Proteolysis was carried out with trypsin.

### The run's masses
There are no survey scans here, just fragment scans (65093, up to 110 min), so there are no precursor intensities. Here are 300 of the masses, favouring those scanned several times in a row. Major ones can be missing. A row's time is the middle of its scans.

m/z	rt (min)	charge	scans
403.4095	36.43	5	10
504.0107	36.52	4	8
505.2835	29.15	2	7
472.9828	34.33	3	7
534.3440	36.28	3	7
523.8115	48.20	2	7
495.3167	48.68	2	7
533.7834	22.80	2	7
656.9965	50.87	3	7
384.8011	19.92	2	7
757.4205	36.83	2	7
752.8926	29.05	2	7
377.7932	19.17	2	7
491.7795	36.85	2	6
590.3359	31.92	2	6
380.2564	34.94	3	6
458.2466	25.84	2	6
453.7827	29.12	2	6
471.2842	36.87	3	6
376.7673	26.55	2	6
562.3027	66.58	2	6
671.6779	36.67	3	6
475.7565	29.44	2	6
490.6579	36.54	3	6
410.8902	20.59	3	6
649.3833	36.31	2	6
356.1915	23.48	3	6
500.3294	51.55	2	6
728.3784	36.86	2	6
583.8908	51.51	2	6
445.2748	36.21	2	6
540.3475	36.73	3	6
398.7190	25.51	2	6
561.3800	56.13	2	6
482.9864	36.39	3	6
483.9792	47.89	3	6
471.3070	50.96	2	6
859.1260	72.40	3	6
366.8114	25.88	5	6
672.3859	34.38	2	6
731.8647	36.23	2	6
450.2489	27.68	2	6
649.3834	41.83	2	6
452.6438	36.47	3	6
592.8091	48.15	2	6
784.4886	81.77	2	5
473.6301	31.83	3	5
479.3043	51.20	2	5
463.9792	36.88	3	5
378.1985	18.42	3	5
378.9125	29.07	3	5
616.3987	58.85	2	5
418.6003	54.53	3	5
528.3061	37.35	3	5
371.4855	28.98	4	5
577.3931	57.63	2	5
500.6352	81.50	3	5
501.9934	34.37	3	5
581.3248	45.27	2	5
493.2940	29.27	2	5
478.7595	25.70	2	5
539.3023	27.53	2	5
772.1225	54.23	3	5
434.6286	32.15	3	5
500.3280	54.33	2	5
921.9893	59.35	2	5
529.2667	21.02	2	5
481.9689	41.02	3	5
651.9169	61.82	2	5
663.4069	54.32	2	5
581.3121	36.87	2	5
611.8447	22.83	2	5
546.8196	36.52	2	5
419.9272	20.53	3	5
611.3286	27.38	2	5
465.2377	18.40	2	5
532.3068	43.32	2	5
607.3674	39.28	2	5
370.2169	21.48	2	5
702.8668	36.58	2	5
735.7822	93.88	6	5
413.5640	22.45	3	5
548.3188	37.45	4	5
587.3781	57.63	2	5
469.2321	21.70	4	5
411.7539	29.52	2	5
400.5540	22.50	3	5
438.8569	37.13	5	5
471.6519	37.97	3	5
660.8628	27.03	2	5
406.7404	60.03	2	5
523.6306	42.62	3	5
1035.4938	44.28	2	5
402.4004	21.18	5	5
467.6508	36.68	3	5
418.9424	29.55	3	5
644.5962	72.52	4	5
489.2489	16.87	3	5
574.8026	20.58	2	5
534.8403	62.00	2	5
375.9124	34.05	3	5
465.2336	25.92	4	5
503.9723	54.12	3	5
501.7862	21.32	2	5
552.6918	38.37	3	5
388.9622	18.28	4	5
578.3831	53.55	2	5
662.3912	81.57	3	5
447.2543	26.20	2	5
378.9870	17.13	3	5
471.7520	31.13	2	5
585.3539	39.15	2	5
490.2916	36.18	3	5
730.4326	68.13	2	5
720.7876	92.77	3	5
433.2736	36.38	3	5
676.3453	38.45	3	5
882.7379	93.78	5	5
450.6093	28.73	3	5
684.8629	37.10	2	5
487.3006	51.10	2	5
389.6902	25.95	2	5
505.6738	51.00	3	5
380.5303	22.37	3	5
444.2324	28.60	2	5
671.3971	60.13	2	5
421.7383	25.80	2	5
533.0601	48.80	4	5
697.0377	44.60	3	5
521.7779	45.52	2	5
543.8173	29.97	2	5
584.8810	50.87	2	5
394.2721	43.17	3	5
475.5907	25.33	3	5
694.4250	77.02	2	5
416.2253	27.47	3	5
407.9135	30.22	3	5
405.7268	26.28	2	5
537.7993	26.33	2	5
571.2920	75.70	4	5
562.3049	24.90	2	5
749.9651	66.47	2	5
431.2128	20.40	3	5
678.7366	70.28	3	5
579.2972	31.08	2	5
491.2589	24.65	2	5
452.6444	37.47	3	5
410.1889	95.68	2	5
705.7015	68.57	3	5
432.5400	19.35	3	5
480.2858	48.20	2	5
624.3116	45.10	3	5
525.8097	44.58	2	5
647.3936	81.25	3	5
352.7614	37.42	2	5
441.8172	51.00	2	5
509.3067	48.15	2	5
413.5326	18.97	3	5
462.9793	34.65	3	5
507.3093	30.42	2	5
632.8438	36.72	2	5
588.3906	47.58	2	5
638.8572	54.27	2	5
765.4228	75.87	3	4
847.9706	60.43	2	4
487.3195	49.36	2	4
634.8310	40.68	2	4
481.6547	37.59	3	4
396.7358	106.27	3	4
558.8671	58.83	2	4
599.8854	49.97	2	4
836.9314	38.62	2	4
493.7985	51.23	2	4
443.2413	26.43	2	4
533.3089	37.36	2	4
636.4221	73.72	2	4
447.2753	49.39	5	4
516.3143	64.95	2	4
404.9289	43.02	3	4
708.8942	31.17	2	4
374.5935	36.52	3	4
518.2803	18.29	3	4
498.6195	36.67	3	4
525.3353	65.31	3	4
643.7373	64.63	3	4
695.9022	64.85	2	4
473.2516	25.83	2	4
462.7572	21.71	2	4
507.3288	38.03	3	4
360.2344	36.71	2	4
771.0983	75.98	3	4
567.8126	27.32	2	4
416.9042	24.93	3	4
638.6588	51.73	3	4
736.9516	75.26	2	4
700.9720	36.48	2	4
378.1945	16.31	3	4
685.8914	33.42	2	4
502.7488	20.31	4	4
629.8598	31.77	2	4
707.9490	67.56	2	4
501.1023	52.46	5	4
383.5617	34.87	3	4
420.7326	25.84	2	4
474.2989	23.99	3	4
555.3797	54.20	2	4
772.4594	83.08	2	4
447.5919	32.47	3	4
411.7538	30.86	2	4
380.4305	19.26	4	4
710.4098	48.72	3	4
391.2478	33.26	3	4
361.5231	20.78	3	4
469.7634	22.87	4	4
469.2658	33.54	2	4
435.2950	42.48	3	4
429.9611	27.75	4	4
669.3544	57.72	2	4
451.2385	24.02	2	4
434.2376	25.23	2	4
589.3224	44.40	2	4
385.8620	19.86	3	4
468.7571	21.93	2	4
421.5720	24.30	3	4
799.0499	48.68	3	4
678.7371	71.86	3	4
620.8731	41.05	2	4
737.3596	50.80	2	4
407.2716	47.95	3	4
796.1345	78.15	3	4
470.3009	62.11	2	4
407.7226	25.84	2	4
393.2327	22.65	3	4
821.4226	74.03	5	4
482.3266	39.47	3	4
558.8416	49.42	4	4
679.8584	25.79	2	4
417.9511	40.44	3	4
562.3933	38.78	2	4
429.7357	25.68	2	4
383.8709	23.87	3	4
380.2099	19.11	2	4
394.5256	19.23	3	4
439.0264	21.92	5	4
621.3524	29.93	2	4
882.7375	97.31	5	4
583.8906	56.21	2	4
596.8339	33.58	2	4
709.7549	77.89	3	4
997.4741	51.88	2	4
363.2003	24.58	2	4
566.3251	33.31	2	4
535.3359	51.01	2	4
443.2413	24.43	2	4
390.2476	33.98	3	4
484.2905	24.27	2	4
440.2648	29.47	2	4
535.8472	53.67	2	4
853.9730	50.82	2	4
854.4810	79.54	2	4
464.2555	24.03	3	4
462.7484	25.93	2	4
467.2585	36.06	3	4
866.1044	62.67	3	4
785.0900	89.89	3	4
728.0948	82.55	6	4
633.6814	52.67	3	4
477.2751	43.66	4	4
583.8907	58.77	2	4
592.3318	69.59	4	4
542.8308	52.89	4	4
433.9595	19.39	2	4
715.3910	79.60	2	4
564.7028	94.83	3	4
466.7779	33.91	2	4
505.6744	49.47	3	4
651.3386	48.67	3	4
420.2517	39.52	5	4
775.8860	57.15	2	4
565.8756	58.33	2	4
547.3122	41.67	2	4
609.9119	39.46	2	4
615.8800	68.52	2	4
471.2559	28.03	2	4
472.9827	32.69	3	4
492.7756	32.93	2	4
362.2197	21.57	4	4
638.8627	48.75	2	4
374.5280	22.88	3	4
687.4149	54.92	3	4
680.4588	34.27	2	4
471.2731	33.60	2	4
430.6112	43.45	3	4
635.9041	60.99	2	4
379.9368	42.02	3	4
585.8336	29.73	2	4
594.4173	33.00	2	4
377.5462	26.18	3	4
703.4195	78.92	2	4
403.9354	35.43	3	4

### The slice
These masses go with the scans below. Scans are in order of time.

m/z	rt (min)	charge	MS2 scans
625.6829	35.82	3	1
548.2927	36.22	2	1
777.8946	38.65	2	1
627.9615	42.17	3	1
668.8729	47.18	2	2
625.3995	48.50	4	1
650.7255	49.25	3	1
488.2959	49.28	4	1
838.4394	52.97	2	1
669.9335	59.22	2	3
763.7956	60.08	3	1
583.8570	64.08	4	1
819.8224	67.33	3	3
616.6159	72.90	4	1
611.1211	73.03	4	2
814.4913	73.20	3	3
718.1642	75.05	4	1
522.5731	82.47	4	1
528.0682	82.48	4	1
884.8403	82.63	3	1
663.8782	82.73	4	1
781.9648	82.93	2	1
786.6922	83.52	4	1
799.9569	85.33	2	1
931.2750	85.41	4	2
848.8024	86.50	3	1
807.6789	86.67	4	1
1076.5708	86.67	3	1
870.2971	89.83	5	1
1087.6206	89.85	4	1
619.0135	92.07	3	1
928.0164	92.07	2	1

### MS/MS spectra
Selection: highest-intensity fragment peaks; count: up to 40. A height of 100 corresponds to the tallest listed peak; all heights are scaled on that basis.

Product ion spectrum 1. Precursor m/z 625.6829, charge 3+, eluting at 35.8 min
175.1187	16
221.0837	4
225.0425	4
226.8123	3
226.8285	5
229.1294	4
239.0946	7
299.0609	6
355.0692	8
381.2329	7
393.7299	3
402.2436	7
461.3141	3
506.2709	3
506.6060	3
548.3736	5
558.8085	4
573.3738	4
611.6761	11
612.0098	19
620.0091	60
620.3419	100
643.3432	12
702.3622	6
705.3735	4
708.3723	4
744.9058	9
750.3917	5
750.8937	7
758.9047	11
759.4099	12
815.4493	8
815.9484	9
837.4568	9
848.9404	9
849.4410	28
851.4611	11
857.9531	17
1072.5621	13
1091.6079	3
Likeliest peptide: [+304.2071]-REGRPSEGETLIAR (99%)
Ion assignments: {"y1": 175.1187, "y2-NH3": 229.1294, "b4-NH3++": 393.7299, "b4++": 402.2436, "b1": 461.3141, "b7++": 558.8085, "y5": 573.3738, "p-NH3+++": 620.0091, "p-NH3+++ iso1": 620.3419, "y12++": 643.3432, "b10++": 702.3622, "b11-NH3++": 750.3917, "b11-NH3++ iso1": 750.8937, "b11++": 758.9047, "b11++ iso1": 759.4099, "b12++": 815.4493, "b12++ iso1": 815.9484, "y10": 1072.5621}

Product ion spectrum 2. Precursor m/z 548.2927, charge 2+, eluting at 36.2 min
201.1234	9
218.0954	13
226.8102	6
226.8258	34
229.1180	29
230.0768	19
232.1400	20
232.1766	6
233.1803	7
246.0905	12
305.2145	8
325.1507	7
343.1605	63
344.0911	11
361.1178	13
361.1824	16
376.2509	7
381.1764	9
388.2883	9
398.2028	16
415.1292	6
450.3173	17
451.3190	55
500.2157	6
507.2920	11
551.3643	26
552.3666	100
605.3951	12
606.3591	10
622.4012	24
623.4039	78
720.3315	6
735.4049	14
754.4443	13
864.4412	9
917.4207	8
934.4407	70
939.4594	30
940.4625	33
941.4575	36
Likeliest peptide: [+304.2071]-AMVEEGR (90%)
Ion assignments: {"y2": 232.1400, "whole tag": 305.2145, "y3": 361.1824, "b1": 376.2509, "b2": 507.2920, "b3": 606.3591, "y6": 720.3315, "b4": 735.4049, "b5": 864.4412}

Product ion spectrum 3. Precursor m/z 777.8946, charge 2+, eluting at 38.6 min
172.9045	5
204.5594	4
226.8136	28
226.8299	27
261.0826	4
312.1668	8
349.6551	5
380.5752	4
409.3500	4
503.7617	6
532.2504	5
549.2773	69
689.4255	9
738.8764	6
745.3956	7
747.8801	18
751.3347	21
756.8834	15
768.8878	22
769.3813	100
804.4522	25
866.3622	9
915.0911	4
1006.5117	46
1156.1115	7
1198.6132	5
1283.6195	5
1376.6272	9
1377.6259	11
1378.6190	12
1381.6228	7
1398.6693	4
Likeliest peptide: [+304.2071]-LRDDSDGYGPR (90%)
Ion assignments: {"y3-NH3": 312.1668, "b6++": 503.7617, "y5-NH3": 532.2504, "y5": 549.2773, "b3": 689.4255, "y7": 751.3347, "p-H2O++": 768.8878, "p-NH3++": 769.3813, "b4": 804.4522, "y8": 866.3622, "b6": 1006.5117, "b9": 1283.6195}

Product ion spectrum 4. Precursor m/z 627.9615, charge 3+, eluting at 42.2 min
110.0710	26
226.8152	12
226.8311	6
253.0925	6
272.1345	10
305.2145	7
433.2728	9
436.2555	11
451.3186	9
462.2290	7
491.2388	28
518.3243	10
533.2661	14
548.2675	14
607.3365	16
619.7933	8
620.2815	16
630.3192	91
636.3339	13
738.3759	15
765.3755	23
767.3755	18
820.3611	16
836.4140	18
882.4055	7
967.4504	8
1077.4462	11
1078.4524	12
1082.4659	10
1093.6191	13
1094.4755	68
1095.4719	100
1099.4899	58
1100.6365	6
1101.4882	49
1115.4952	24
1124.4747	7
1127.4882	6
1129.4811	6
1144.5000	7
Likeliest peptide: [+304.2071]-QSSMFDDHPASAER (99%)
Ion assignments: {"imm. H": 110.0710, "whole tag": 305.2145, "b1": 433.2728, "y4": 462.2290, "y5": 533.2661, "b3": 607.3365, "y6": 630.3192, "b4": 738.3759, "y7": 767.3755, "y8": 882.4055, "b7": 1115.4952, "y10": 1144.5000}
Likely also present: [+304.2071]-MAEEAMNR, 2+, precursor 628.31. Ions: y4 491.2388, y5 620.2815, b3 636.3339, b4 765.3755, y7 820.3611, b5 836.4140, b6 967.4504

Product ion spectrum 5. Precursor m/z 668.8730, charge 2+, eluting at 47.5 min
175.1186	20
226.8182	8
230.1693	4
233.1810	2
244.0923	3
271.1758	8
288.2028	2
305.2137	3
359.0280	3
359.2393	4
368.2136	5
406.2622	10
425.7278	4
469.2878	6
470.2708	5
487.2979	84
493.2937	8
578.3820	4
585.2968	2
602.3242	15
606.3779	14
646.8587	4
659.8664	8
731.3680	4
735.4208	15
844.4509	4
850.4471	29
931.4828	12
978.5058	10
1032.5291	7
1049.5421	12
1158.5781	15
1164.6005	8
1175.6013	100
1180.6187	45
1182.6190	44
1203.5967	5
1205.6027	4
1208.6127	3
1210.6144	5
Likeliest peptide: [+304.2071]-TSIEDQALR (99%)
Ion assignments: {"y1": 175.1186, "internal-DQ": 244.0923, "y2-NH3": 271.1758, "y2": 288.2028, "whole tag": 305.2137, "y3": 359.2393, "b1": 406.2622, "y4-H2O": 469.2878, "y4-NH3": 470.2708, "y4": 487.2979, "b2": 493.2937, "a3": 578.3820, "y5-NH3": 585.2968, "y5": 602.3242, "b3": 606.3779, "p-H2O++": 659.8664, "y6": 731.3680, "b4": 735.4208, "y7": 844.4509, "b5": 850.4471, "y8": 931.4828, "b6": 978.5058, "b7": 1049.5421}

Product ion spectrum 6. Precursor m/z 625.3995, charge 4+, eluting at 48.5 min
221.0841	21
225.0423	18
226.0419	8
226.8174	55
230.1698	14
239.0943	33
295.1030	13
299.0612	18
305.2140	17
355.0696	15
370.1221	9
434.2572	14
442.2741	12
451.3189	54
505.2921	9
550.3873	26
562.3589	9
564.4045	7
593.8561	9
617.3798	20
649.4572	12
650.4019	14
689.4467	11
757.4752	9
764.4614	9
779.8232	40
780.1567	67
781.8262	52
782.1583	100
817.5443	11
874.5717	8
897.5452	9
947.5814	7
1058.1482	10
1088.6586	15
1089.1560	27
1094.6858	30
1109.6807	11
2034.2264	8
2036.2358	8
Likeliest peptide: [+304.2071]-EAPK[+304.2071]K[+304.2071]SAGPAVVK[+304.2071] (99%)
Ion assignments: {"whole tag": 305.2140, "b1": 434.2572, "y1": 451.3189, "b2": 505.2921, "y2": 550.3873, "b10+++": 617.3798, "y3": 649.4572, "b11+++": 650.4019, "y5": 817.5443, "y6": 874.5717}

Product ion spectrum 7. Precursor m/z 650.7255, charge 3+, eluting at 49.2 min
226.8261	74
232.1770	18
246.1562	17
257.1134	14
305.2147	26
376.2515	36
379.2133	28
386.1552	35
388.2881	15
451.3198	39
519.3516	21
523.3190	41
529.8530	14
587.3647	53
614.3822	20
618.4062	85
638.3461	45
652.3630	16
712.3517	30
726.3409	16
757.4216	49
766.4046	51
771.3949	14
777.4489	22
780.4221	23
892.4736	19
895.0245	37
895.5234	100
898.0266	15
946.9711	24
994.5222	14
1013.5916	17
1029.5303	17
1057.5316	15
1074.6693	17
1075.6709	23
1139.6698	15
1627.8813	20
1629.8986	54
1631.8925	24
Likeliest peptide: [+304.2071]-AK[+304.2071]LHDYYK[+304.2071] (99%)
Ion assignments: {"whole tag": 305.2147, "b1": 376.2515, "y1": 451.3198, "b4++": 529.8530, "b5++": 587.3647, "y2": 614.3822, "y3": 777.4489, "y4": 892.4736, "y5": 1029.5303}

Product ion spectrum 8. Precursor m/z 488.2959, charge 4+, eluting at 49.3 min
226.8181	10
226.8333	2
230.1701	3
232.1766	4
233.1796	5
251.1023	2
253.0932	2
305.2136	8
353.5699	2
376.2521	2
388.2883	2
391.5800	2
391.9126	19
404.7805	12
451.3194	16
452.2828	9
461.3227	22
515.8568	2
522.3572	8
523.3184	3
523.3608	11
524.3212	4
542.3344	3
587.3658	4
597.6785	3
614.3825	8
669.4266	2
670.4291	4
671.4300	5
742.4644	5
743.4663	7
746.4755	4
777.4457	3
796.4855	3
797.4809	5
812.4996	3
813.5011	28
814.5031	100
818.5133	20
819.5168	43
The same neutral mass as scan 7, in a different charge state and at about the same time. Shared peaks include that scan's b1, b5++, y1, y2 and y3.
Likeliest peptide: [+304.2071]-AK[+304.2071]LHDYYK[+304.2071] (99%)
Ion assignments: {"whole tag": 305.2136, "b4+++": 353.5699, "b1": 376.2521, "b5+++": 391.9126, "b2++": 404.7805, "y1": 451.3194, "b3++": 461.3227, "b5++": 587.3658, "y2": 614.3825, "y3": 777.4457}

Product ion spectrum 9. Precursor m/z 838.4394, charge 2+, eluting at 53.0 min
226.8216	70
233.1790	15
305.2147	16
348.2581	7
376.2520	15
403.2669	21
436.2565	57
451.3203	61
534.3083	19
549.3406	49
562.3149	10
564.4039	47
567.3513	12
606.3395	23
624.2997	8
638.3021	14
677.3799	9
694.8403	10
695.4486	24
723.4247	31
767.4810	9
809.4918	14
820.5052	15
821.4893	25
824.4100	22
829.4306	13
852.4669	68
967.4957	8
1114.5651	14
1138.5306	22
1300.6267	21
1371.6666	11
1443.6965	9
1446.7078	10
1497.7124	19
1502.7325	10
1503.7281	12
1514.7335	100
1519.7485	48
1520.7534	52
Likeliest peptide: [+304.2071]-AGEFDEGQHILR (99%)
Ion assignments: {"whole tag": 305.2147, "a1": 348.2581, "b1": 376.2520, "b3": 562.3149, "b9++": 638.3021, "b10++": 694.8403, "y6": 723.4247, "b5": 824.4100, "p-H2O++": 829.4306, "y7": 852.4669, "y8": 967.4957, "y9": 1114.5651, "b8": 1138.5306, "y11": 1300.6267}

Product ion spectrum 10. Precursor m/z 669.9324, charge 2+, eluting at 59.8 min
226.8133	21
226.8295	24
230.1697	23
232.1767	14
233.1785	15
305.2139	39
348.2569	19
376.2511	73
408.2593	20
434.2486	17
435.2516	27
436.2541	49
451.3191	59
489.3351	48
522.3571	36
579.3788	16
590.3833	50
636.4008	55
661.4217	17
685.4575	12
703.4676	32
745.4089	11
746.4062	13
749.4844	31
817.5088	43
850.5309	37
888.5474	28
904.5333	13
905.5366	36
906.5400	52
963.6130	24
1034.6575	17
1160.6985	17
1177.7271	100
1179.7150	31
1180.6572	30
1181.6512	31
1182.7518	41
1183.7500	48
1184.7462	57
Likeliest peptide: [+304.2071]-ALTLNAK[+304.2071] (99%)
Ion assignments: {"whole tag": 305.2139, "a1": 348.2569, "b1": 376.2511, "y1": 451.3191, "b2": 489.3351, "y2": 522.3571, "b3": 590.3833, "y3": 636.4008, "p-NH3++": 661.4217, "b4-H2O": 685.4575, "b4": 703.4676, "y4": 749.4844, "b5": 817.5088, "y5": 850.5309, "b6": 888.5474, "y6": 963.6130}

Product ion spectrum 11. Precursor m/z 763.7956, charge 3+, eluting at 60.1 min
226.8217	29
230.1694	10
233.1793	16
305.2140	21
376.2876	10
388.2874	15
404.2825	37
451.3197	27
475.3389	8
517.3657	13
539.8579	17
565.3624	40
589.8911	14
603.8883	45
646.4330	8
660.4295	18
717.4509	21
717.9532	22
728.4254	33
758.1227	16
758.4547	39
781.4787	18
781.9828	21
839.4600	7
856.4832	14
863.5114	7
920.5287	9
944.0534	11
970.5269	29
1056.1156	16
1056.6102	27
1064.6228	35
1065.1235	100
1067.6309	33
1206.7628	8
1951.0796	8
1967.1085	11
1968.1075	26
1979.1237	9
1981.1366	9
Likeliest peptide: [+304.2071]-VLK[+304.2071]EQINQYNK[+304.2071] (99%)
Ion assignments: {"whole tag": 305.2140, "a1": 376.2876, "b1": 404.2825, "y1": 451.3197, "b3++": 475.3389, "b2": 517.3657, "b4++": 539.8579, "y2": 565.3624, "b5++": 603.8883, "b6++": 660.4295, "b7++": 717.4509, "b7++ iso1": 717.9532, "y3": 728.4254, "p-NH3+++": 758.1227, "p-NH3+++ iso1": 758.4547, "b8++": 781.4787, "b8++ iso1": 781.9828, "y4-NH3": 839.4600, "y4": 856.4832, "y5": 970.5269, "b5": 1206.7628}

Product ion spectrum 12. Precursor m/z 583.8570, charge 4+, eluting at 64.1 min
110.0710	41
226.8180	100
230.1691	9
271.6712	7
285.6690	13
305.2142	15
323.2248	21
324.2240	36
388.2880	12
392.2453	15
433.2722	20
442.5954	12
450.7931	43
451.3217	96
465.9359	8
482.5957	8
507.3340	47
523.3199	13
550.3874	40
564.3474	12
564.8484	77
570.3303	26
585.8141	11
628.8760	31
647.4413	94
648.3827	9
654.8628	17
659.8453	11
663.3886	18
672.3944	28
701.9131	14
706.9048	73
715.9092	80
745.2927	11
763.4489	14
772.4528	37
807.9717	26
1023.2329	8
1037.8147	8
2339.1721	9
Likeliest peptide: [+304.2071]-YK[+304.2071]LDQSSLAAPVK[+304.2071] (99%)
Ion assignments: {"whole tag": 305.2142, "y3++": 324.2240, "b2++": 450.7931, "y1": 451.3217, "b3++": 507.3340, "y2": 550.3874, "b4++": 564.8484, "b5++": 628.8760, "y3": 647.4413, "b6-H2O++": 663.3886, "b6++": 672.3944, "b7-H2O++": 706.9048, "b7++": 715.9092, "b8-H2O++": 763.4489, "b8++": 772.4528, "b9++": 807.9717}

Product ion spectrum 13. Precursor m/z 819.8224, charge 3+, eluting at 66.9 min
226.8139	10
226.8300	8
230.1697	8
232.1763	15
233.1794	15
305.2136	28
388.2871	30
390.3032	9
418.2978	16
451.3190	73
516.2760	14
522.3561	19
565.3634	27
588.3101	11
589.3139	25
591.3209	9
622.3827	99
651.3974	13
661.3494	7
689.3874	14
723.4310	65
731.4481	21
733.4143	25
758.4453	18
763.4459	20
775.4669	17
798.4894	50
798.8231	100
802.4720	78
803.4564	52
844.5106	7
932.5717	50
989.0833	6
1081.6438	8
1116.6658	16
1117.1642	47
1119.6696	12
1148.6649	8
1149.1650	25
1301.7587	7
Likeliest peptide: [+304.2071]-LM[+15.9949]TLEQGK[+304.2071]PLAEAK[+304.2071] (90%)
Ion assignments: {"whole tag": 305.2136, "a1": 390.3032, "b1": 418.2978, "y1": 451.3190, "y2": 522.3561, "y3": 651.3974, "b8++": 763.4459, "p-CH4SO+++": 798.4894, "p-CH4SO+++ iso1": 798.8231, "b9-NH3++": 803.4564, "b5-CH4SO": 844.5106, "y6": 932.5717}

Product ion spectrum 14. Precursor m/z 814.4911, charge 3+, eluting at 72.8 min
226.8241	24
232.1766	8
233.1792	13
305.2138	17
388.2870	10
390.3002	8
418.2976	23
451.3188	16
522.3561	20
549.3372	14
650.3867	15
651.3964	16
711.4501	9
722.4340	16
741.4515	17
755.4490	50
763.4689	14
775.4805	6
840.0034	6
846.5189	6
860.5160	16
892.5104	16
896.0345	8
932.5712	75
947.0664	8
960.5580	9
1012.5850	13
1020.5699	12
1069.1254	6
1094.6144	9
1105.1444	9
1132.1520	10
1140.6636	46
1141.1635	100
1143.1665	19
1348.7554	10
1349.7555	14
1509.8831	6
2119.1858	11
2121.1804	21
Against scan 13, the neutral mass is about 15.99 Da lighter. Recurring here: that scan's b1, y1, y2, y3 and y6. Moved by the same mass, divided by the ion's charge: scan 13's b8++ to 755.4490.
Likeliest peptide: [+304.2071]-LMTLEQGK[+304.2071]PLAEAK[+304.2071] (99%)
Ion assignments: {"whole tag": 305.2138, "a1": 390.3002, "b1": 418.2976, "y1": 451.3188, "y2": 522.3561, "b2": 549.3372, "b3": 650.3867, "y3": 651.3964, "y8++": 711.4501, "y4": 722.4340, "b8++": 755.4490, "b4": 763.4689, "y9++": 775.4805, "y10++": 840.0034, "b10++": 860.5160, "b5": 892.5104, "b11++": 896.0345, "y6": 932.5712, "y12++": 947.0664, "b12++": 960.5580, "y13++": 1012.5850, "b6": 1020.5699, "b8": 1509.8831}

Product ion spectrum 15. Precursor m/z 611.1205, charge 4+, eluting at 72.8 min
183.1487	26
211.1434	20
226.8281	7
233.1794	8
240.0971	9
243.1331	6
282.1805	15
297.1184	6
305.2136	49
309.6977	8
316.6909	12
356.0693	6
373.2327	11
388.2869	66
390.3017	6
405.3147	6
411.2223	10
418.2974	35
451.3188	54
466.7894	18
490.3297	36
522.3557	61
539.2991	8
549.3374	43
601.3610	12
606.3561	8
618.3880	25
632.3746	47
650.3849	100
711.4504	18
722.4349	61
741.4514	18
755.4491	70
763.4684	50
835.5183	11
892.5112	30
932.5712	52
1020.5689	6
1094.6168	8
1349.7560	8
Same neutral mass as scan 14, at another charge and at about the same time. The peaks in common include scan 14's b5, b6, b8++, y1, y2, y4, y6 and y8++.
Likeliest peptide: [+304.2071]-LMTLEQGK[+304.2071]PLAEAK[+304.2071] (99%)
Ion assignments: {"internal-PL-CO": 183.1487, "internal-PL": 211.1434, "internal-LE": 243.1331, "internal-PLA": 282.1805, "whole tag": 305.2136, "a1": 390.3017, "internal-PLAE": 411.2223, "b1": 418.2974, "y1": 451.3188, "y6++": 466.7894, "internal-GK[+304.2071]": 490.3297, "y2": 522.3557, "b2": 549.3374, "internal-QGK[+304.2071]": 618.3880, "b3-H2O": 632.3746, "b3": 650.3849, "y8++": 711.4504, "y4": 722.4349, "b8++": 755.4491, "b4": 763.4684, "y5": 835.5183, "b5": 892.5112, "y6": 932.5712, "b6": 1020.5689}

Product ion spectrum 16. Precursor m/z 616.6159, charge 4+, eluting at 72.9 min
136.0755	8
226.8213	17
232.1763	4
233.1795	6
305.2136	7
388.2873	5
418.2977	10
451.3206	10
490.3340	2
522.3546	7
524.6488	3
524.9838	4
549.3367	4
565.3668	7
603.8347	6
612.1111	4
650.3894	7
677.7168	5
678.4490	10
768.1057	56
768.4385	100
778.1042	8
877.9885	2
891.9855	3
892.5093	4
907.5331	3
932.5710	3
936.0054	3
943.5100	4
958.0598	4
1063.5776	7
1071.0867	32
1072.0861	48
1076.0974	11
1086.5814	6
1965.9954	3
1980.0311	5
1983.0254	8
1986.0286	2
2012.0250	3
Likeliest peptide: [+304.2071]-LMTLEQGK[+304.2071]PLAEAK[+304.2071] + a sodium ion in place of a proton (+21.982 Da) (site open) (40%); alternatively something unlisted (60%)
Ion assignments: {"whole tag": 305.2136, "b1": 418.2977, "y1": 451.3206, "y2": 522.3546, "y9+++": 524.6488, "y9+++ iso1": 524.9838, "b2": 549.3367, "p-H2O++++": 612.1111, "b3": 650.3894, "b5": 892.5093, "y11++": 907.5331, "y12++": 958.0598}

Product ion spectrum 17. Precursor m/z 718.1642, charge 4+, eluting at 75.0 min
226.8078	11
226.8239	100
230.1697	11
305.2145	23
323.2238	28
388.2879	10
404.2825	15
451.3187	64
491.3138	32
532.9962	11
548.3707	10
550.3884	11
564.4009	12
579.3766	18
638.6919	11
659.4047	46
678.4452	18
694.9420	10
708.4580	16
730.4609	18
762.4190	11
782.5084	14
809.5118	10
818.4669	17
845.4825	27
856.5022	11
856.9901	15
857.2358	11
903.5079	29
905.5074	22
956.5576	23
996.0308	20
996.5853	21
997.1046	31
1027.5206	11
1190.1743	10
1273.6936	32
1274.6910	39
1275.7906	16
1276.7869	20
Likeliest peptide: [+304.2071]-SVPAWLEADHAK[+304.2071]FTGTVK[+304.2071] (99%)
Ion assignments: {"whole tag": 305.2145, "y1": 451.3187, "b2": 491.3138, "y9+++": 532.9962, "y2": 550.3884, "b12+++": 638.6919, "b4": 659.4047, "y7++": 694.9420, "y4": 708.4580, "y8++": 730.4609, "y5": 809.5118, "b5": 845.4825, "y10++": 856.5022, "y16++": 1190.1743}

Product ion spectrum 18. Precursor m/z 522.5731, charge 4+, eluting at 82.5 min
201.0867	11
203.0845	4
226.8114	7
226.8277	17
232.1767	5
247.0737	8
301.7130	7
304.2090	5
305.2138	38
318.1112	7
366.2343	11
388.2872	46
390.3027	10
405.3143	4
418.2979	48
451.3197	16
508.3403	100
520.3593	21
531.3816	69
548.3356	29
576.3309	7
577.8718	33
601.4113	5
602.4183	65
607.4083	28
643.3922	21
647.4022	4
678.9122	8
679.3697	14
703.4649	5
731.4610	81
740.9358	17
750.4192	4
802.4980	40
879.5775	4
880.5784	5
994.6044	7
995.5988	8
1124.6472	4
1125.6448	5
Likeliest peptide: [+304.2071]-LIAEAMDK[+304.2071]VGK[+304.2071] (99%)
Ion assignments: {"internal-AE": 201.0867, "internal-AM": 203.0845, "internal-MD": 247.0737, "y3++": 304.2090, "whole tag": 305.2138, "internal-AMD": 318.1112, "a1": 390.3027, "b1": 418.2979, "y1": 451.3197, "y2": 508.3403, "y4++": 520.3593, "b2": 531.3816, "internal-DK[+304.2071]": 548.3356, "y5++": 577.8718, "b3": 602.4183, "y3": 607.4083, "y6++": 643.3922, "internal-DK[+304.2071]V": 647.4022, "y7++": 678.9122, "a4": 703.4649, "b4": 731.4610, "b8++": 740.9358, "b5": 802.4980}

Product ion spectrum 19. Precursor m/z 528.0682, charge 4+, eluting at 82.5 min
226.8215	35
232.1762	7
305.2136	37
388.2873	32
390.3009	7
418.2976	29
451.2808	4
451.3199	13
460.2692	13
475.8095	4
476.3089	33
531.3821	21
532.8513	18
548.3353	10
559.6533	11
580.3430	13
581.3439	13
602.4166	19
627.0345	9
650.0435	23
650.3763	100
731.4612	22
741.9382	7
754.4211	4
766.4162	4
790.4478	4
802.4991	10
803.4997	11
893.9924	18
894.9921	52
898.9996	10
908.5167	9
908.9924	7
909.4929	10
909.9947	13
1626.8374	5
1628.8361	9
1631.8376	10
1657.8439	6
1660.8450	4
Compared with scan 18, this peptide measures about 21.98 Da heavier. The peaks in common include scan 18's b1, b2, b3, b4, b5 and y1.
Likeliest peptide: [+304.2071]-LIAEAMDK[+304.2071]VGK[+304.2071] + a sodium ion in place of a proton (+21.982 Da) (site open) (90%)
Ion assignments: {"whole tag": 305.2136, "a1": 390.3009, "b1": 418.2976, "y1": 451.3199, "y7+++": 460.2692, "b2": 531.3821, "y5-NH3++": 580.3430, "b3": 602.4166, "b4": 731.4612, "y8++": 754.4211, "b5": 802.4991}

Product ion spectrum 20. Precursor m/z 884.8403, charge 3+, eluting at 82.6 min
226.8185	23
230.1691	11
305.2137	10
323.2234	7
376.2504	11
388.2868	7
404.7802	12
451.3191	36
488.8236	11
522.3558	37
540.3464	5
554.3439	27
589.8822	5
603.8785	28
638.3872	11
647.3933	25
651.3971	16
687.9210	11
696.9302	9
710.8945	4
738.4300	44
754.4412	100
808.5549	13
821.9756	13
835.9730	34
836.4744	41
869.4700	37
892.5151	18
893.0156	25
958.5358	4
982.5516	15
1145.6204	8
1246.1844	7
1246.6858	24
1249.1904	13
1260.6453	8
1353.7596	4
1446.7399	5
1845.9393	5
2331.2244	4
Likeliest peptide: [+304.2071]-AK[+304.2071]PAMVSVDYLMSEAK[+304.2071] (90%)
Ion assignments: {"whole tag": 305.2137, "b1": 376.2504, "b2++": 404.7802, "y1": 451.3191, "b4++": 488.8236, "y2": 522.3558, "b5++": 554.3439, "b6++": 603.8785, "b7-H2O++": 638.3872, "b7++": 647.3933, "y3": 651.3971, "b8-H2O++": 687.9210, "b8++": 696.9302, "y4": 738.4300, "b9++": 754.4412, "b2": 808.5549, "b10++": 835.9730, "b10++ iso1": 836.4744, "y5": 869.4700, "b11++": 892.5151, "b11++ iso1": 893.0156, "y6": 982.5516, "y7": 1145.6204, "y8": 1260.6453, "y10": 1446.7399}

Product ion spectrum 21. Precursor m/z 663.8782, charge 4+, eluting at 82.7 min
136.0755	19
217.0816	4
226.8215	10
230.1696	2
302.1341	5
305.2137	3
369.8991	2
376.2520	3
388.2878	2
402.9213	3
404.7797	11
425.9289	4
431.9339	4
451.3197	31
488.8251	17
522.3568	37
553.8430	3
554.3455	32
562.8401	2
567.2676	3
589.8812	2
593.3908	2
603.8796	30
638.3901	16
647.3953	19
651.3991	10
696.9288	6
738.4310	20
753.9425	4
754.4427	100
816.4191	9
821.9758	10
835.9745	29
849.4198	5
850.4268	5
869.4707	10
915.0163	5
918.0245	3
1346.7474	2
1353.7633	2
The same neutral mass as scan 20, in a different charge state and at about the same time. Shared peaks include that scan's b8++, b9++, b10++, y1, y2, y3, y4 and y5.
Likeliest peptide: [+304.2071]-AK[+304.2071]PAMVSVDYLMSEAK[+304.2071] (99%)
Ion assignments: {"imm. Y": 136.0755, "internal-SE": 217.0816, "internal-SVD": 302.1341, "whole tag": 305.2137, "b1": 376.2520, "b2++": 404.7797, "y1": 451.3197, "b4++": 488.8251, "y2": 522.3568, "b5++": 554.3455, "b6++": 603.8796, "b7-H2O++": 638.3901, "b7++": 647.3953, "y3": 651.3991, "b8++": 696.9288, "y4": 738.4310, "b9++": 754.4427, "b10++": 835.9745, "y5": 869.4707}

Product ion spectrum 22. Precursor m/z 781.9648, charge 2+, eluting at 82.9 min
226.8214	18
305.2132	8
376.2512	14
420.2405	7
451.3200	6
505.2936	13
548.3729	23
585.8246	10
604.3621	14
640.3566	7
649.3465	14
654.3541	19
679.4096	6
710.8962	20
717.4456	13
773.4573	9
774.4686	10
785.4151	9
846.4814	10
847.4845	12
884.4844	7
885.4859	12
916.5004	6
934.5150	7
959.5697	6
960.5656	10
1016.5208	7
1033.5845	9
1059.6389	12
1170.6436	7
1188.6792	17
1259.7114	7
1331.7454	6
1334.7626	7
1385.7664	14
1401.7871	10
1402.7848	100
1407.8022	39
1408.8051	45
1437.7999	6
Likeliest peptide: [+304.2071]-AEVIGPFLTGVR (90%)
Ion assignments: {"whole tag": 305.2132, "b1": 376.2512, "b2": 505.2936, "y11-NH3++": 585.8246, "b3": 604.3621, "b4": 717.4456, "p-NH3++": 773.4573, "b5": 774.4686, "y8": 846.4814, "y9": 959.5697, "y11-NH3": 1170.6436}

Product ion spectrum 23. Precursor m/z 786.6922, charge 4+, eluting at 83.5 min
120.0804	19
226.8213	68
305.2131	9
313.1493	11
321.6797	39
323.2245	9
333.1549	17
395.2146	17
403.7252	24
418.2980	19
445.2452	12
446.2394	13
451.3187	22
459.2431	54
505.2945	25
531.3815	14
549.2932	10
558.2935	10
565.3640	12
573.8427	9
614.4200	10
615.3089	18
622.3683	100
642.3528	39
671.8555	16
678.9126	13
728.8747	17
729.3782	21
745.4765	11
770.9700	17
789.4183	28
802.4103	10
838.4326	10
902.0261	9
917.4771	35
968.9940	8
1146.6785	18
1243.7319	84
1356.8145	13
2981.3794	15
Likeliest peptide: [+304.2071]-AEHFQPTNINFALLPPLAEK[+304.2071]ER (99%)
Ion assignments: {"imm. F": 120.0804, "whole tag": 305.2131, "internal-PTN": 313.1493, "b3++": 321.6797, "internal-NFA": 333.1549, "b4++": 395.2146, "internal-INFA": 446.2394, "b5++": 459.2431, "b2": 505.2945, "b7-H2O++": 549.2932, "b7++": 558.2935, "y7++": 573.8427, "b8++": 615.3089, "y8++": 622.3683, "b3": 642.3528, "b9++": 671.8555, "y9++": 678.9126, "b10++": 728.8747, "b10++ iso1": 729.3782, "y11++": 770.9700, "b4": 789.4183, "b11++": 802.4103, "b5": 917.4771, "y7": 1146.6785, "y8": 1243.7319, "y9": 1356.8145}

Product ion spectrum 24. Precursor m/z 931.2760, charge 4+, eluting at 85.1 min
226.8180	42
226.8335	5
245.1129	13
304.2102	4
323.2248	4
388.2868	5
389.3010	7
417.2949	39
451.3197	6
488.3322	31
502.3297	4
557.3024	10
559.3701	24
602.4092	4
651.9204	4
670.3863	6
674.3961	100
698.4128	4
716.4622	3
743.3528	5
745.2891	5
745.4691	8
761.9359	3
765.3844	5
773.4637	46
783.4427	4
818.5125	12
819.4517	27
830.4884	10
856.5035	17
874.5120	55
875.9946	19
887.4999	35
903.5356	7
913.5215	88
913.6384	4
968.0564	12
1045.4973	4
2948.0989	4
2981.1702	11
Likeliest peptide: no peptide assigned

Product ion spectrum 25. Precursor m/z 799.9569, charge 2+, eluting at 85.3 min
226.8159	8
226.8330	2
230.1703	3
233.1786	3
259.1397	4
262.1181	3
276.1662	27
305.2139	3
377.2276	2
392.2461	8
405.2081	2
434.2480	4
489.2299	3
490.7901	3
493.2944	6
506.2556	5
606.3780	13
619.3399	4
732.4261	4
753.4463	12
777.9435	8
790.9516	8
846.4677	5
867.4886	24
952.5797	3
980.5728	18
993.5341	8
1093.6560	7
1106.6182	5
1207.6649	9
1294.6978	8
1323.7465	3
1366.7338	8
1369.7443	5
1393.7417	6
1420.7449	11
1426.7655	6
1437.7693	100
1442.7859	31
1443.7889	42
Likeliest peptide: [+304.2071]-STLFNIITETR (99%)
Ion assignments: {"y2-NH3": 259.1397, "internal-FN": 262.1181, "y2": 276.1662, "whole tag": 305.2139, "b1": 392.2461, "y3": 405.2081, "y4-NH3": 489.2299, "b2": 493.2944, "y4": 506.2556, "b3": 606.3780, "y5": 619.3399, "y6": 732.4261, "b4": 753.4463, "p-H2O++": 790.9516, "y7": 846.4677, "b5": 867.4886, "a6": 952.5797, "b6": 980.5728, "y8": 993.5341, "b7": 1093.6560, "y9": 1106.6182, "y10": 1207.6649, "b9": 1323.7465}

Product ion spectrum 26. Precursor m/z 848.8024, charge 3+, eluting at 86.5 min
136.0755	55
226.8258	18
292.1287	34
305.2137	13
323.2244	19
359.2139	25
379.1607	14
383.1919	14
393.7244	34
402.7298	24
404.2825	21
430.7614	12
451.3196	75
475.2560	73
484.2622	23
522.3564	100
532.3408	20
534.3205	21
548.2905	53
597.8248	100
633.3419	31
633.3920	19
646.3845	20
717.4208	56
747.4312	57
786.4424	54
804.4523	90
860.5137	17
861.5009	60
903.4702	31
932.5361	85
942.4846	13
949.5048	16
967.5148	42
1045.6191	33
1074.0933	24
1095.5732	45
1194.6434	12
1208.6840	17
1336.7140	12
Likeliest peptide: [+304.2071]-VQNASYQVAAYLAD[-18.0106]EIAK[+304.2071] (60%); alternatively [+304.2071]-VQNASYQVAAYLADE[-18.0106]IAK[+304.2071] (30%)
Positional isomers that this scan does not fully resolve.
Ion assignments (best match): {"imm. Y": 136.0755, "internal-YQ": 292.1287, "whole tag": 305.2137, "internal-SYQ": 379.1607, "b1": 404.2825, "y1": 451.3196, "y2": 522.3564, "b2": 532.3408, "b3": 646.3845, "b4": 717.4208, "b5-H2O": 786.4424, "b5": 804.4523, "y5": 861.5009, "y6": 932.5361, "b6-H2O": 949.5048, "b6": 967.5148, "y7": 1045.6191, "b7": 1095.5732, "b8": 1194.6434, "y8": 1208.6840, "b10": 1336.7140}

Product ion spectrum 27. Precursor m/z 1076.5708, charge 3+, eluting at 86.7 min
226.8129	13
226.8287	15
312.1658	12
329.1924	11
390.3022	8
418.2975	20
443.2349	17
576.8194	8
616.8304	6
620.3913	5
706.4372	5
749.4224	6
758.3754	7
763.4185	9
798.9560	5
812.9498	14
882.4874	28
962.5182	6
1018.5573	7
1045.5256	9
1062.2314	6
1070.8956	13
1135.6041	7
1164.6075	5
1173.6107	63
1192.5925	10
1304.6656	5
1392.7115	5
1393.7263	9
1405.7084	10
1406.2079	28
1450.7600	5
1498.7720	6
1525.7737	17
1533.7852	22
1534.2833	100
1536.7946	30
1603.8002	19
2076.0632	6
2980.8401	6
Likeliest peptide: [+304.2071]-ITTFDNRPLYVPNSLFSSISVENPGR (99%)
Ion assignments: {"y3-NH3": 312.1658, "y3": 329.1924, "a1": 390.3022, "b1": 418.2975, "y4": 443.2349, "b7++": 576.8194, "b8-NH3++": 616.8304, "b3": 620.3913, "y7": 758.3754, "b10++": 763.4185, "b11++": 812.9498, "b5": 882.4874, "b15++": 1018.5573, "y10": 1045.5256, "p-NH3+++": 1070.8956, "b17++": 1135.6041, "y21-H2O++": 1164.6075, "y21++": 1173.6107, "y11": 1192.5925, "y23++": 1304.6656, "y13": 1392.7115, "y25++": 1405.7084, "y25++ iso1": 1406.2079, "b24++": 1498.7720, "y15": 1603.8002, "y19": 2076.0632}

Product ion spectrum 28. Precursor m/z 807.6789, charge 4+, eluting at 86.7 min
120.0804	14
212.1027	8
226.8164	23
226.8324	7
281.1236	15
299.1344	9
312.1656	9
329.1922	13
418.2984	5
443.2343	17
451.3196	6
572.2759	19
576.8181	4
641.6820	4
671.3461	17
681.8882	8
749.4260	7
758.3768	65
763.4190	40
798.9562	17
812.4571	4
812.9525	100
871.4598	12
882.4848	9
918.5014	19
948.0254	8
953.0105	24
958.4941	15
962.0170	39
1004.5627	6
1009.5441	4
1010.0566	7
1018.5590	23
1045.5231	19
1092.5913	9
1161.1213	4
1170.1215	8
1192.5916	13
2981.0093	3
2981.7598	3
The same neutral mass as scan 27, in a different charge state and at about the same time. Recurring here: scan 27's b10++, b11++, b15++, y3, y4, y7, y10 and y11.
Likeliest peptide: [+304.2071]-ITTFDNRPLYVPNSLFSSISVENPGR (99%)
Ion assignments: {"imm. F": 120.0804, "internal-PN": 212.1027, "internal-PNS-H2O": 281.1236, "internal-PNS": 299.1344, "y3-NH3": 312.1656, "y3": 329.1922, "b1": 418.2984, "y4": 443.2343, "y5": 572.2759, "b7++": 576.8181, "y6": 671.3461, "b9++": 681.8882, "y7": 758.3768, "b10++": 763.4190, "b11++": 812.9525, "y8": 871.4598, "b5": 882.4848, "b13++": 918.5014, "b14-H2O++": 953.0105, "y9": 958.4941, "b14++": 962.0170, "b15-H2O++": 1009.5441, "b15++": 1018.5590, "y10": 1045.5231, "b18-H2O++": 1170.1215, "y11": 1192.5916}

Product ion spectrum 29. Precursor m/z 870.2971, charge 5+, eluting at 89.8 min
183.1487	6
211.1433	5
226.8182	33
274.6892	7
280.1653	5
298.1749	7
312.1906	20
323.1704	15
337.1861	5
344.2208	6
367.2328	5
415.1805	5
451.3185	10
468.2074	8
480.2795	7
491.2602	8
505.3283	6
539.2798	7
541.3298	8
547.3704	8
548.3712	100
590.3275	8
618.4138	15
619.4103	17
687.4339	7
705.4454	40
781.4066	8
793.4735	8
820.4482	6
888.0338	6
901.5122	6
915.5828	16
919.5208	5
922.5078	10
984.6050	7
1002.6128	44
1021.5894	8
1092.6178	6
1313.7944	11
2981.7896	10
Likeliest peptide: [+304.2071]-TVISPLSPLTPLTPAPAATVPTESAPVVAATAVESSAPK[+304.2071] (90%)
Ion assignments: {"internal-PL-CO": 183.1487, "internal-PL": 211.1433, "y2++": 274.6892, "internal-ISP-H2O": 280.1653, "internal-ISP": 298.1749, "internal-PLT": 312.1906, "internal-PAPA": 337.1861, "internal-APVV": 367.2328, "internal-PTES": 415.1805, "y1": 451.3185, "internal-PLTPA": 480.2795, "b2": 505.3283, "y2": 548.3712, "b3": 618.4138, "y3": 619.4103, "b4-H2O": 687.4339, "b4": 705.4454, "y5": 793.4735, "b6": 915.5828, "y6": 922.5078, "b7-H2O": 984.6050, "b7": 1002.6128, "y7": 1021.5894, "y8": 1092.6178, "b10": 1313.7944}

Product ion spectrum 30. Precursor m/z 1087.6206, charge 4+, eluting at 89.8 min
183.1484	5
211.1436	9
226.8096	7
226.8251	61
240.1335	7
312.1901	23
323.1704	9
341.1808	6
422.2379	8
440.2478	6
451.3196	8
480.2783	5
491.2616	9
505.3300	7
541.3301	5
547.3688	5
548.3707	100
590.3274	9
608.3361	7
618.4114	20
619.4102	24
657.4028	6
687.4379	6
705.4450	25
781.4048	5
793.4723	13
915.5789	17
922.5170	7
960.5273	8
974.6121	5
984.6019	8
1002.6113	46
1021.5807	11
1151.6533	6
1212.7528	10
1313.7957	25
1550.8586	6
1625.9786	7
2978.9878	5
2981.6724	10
The same neutral mass as scan 29, at another charge and at about the same time. Shared peaks include that scan's b7, b10, y1, y2, y3, y5, y6 and y7.
Likeliest peptide: [+304.2071]-TVISPLSPLTPLTPAPAATVPTESAPVVAATAVESSAPK[+304.2071] (90%)
Ion assignments: {"internal-PL-CO": 183.1484, "internal-PL": 211.1436, "internal-APA": 240.1335, "internal-PLT": 312.1901, "internal-PAAT": 341.1808, "internal-PAATV": 440.2478, "y1": 451.3196, "internal-PLTPA": 480.2783, "b2": 505.3300, "y2": 548.3707, "b3": 618.4114, "y3": 619.4102, "b4-H2O": 687.4379, "b4": 705.4450, "y5": 793.4723, "b6": 915.5789, "y6": 922.5170, "a7": 974.6121, "b7-H2O": 984.6019, "b7": 1002.6113, "y7": 1021.5807, "b9": 1212.7528, "b10": 1313.7957}

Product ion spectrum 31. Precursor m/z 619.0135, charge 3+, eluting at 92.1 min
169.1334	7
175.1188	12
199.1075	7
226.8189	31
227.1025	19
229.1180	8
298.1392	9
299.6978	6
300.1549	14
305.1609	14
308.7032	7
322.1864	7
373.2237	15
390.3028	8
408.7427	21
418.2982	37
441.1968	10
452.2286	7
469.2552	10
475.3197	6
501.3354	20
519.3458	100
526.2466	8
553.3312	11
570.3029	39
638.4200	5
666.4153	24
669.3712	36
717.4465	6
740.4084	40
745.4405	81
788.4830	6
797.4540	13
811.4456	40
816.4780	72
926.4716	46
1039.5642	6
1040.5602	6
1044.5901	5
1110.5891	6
Likeliest peptide: [+304.2071]-ITPEALDAAVTFFR (99%)
Ion assignments: {"y1": 175.1188, "internal-TP": 199.1075, "internal-PE": 227.1025, "internal-LD": 229.1180, "internal-PEA": 298.1392, "internal-ALD": 300.1549, "y2-NH3": 305.1609, "y2": 322.1864, "a1": 390.3028, "b1": 418.2982, "y3-NH3": 452.2286, "y3": 469.2552, "b2-H2O": 501.3354, "b2": 519.3458, "internal-PEALD": 526.2466, "y4": 570.3029, "y5": 669.3712, "a4": 717.4465, "y6": 740.4084, "b4": 745.4405, "a5": 788.4830, "y7": 811.4456, "b5": 816.4780, "y8": 926.4716, "y9": 1039.5642, "y9 iso1": 1040.5602, "b7": 1044.5901, "y10": 1110.5891}

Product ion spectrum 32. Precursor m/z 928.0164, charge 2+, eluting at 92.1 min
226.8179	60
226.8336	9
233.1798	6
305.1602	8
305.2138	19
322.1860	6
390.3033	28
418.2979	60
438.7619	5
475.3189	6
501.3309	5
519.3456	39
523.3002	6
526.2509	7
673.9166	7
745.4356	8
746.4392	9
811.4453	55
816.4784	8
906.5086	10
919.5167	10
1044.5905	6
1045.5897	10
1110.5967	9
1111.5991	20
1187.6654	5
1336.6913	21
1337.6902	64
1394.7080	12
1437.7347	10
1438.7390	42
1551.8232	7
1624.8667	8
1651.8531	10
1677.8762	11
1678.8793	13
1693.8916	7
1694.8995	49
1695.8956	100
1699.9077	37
The same neutral mass as scan 31, in a different charge state and at about the same time. The peaks in common include scan 31's b1, b2, b4, b5, b7, y2, y7 and y10.
Likeliest peptide: [+304.2071]-ITPEALDAAVTFFR (90%)
Ion assignments: {"y2-NH3": 305.1602, "whole tag": 305.2138, "y2": 322.1860, "a1": 390.3033, "b1": 418.2979, "b2-H2O": 501.3309, "b2": 519.3456, "internal-PEALD": 526.2509, "b4": 745.4356, "y7": 811.4453, "b5": 816.4784, "b7": 1044.5905, "y10": 1110.5967, "y12": 1336.6913, "y13": 1437.7347}

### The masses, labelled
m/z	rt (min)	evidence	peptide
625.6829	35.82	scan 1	[+304.2071]-REGRPSEGETLIAR
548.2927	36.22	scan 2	[+304.2071]-AMVEEGR
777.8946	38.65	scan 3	[+304.2071]-LRDDSDGYGPR
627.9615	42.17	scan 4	[+304.2071]-QSSMFDDHPASAER
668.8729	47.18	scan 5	[+304.2071]-TSIEDQALR
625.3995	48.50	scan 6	[+304.2071]-EAPK[+304.2071]K[+304.2071]SAGPAVVK[+304.2071]
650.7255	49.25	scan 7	[+304.2071]-AK[+304.2071]LHDYYK[+304.2071]
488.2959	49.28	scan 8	[+304.2071]-AK[+304.2071]LHDYYK[+304.2071]
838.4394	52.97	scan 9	[+304.2071]-AGEFDEGQHILR
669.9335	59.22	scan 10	[+304.2071]-ALTLNAK[+304.2071]
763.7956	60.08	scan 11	[+304.2071]-VLK[+304.2071]EQINQYNK[+304.2071]
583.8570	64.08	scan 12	[+304.2071]-YK[+304.2071]LDQSSLAAPVK[+304.2071]
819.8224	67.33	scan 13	[+304.2071]-LM[+15.9949]TLEQGK[+304.2071]PLAEAK[+304.2071]
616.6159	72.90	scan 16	[+304.2071]-LMTLEQGK[+304.2071]PLAEAK[+304.2071] with a sodium ion in place of a proton (+21.982 Da) (unlocalised) (only a guess)
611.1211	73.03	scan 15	[+304.2071]-LMTLEQGK[+304.2071]PLAEAK[+304.2071]
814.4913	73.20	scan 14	[+304.2071]-LMTLEQGK[+304.2071]PLAEAK[+304.2071]
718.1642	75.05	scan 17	[+304.2071]-SVPAWLEADHAK[+304.2071]FTGTVK[+304.2071]
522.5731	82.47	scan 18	[+304.2071]-LIAEAMDK[+304.2071]VGK[+304.2071]
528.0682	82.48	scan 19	[+304.2071]-LIAEAMDK[+304.2071]VGK[+304.2071] with a sodium ion in place of a proton (+21.982 Da); the site is not settled
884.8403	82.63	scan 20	[+304.2071]-AK[+304.2071]PAMVSVDYLMSEAK[+304.2071]
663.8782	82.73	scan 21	[+304.2071]-AK[+304.2071]PAMVSVDYLMSEAK[+304.2071]
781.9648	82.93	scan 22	[+304.2071]-AEVIGPFLTGVR
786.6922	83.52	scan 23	[+304.2071]-AEHFQPTNINFALLPPLAEK[+304.2071]ER
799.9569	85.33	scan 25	[+304.2071]-STLFNIITETR
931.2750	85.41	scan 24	unlabelled
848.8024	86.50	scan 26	[+304.2071]-VQNASYQVAAYLAD[-18.0106]EIAK[+304.2071] (site uncertain)
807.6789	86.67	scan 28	[+304.2071]-ITTFDNRPLYVPNSLFSSISVENPGR
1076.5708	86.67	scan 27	[+304.2071]-ITTFDNRPLYVPNSLFSSISVENPGR
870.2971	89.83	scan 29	[+304.2071]-TVISPLSPLTPLTPAPAATVPTESAPVVAATAVESSAPK[+304.2071]
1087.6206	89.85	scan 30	[+304.2071]-TVISPLSPLTPLTPAPAATVPTESAPVVAATAVESSAPK[+304.2071]
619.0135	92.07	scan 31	[+304.2071]-ITPEALDAAVTFFR
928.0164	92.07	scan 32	[+304.2071]-ITPEALDAAVTFFR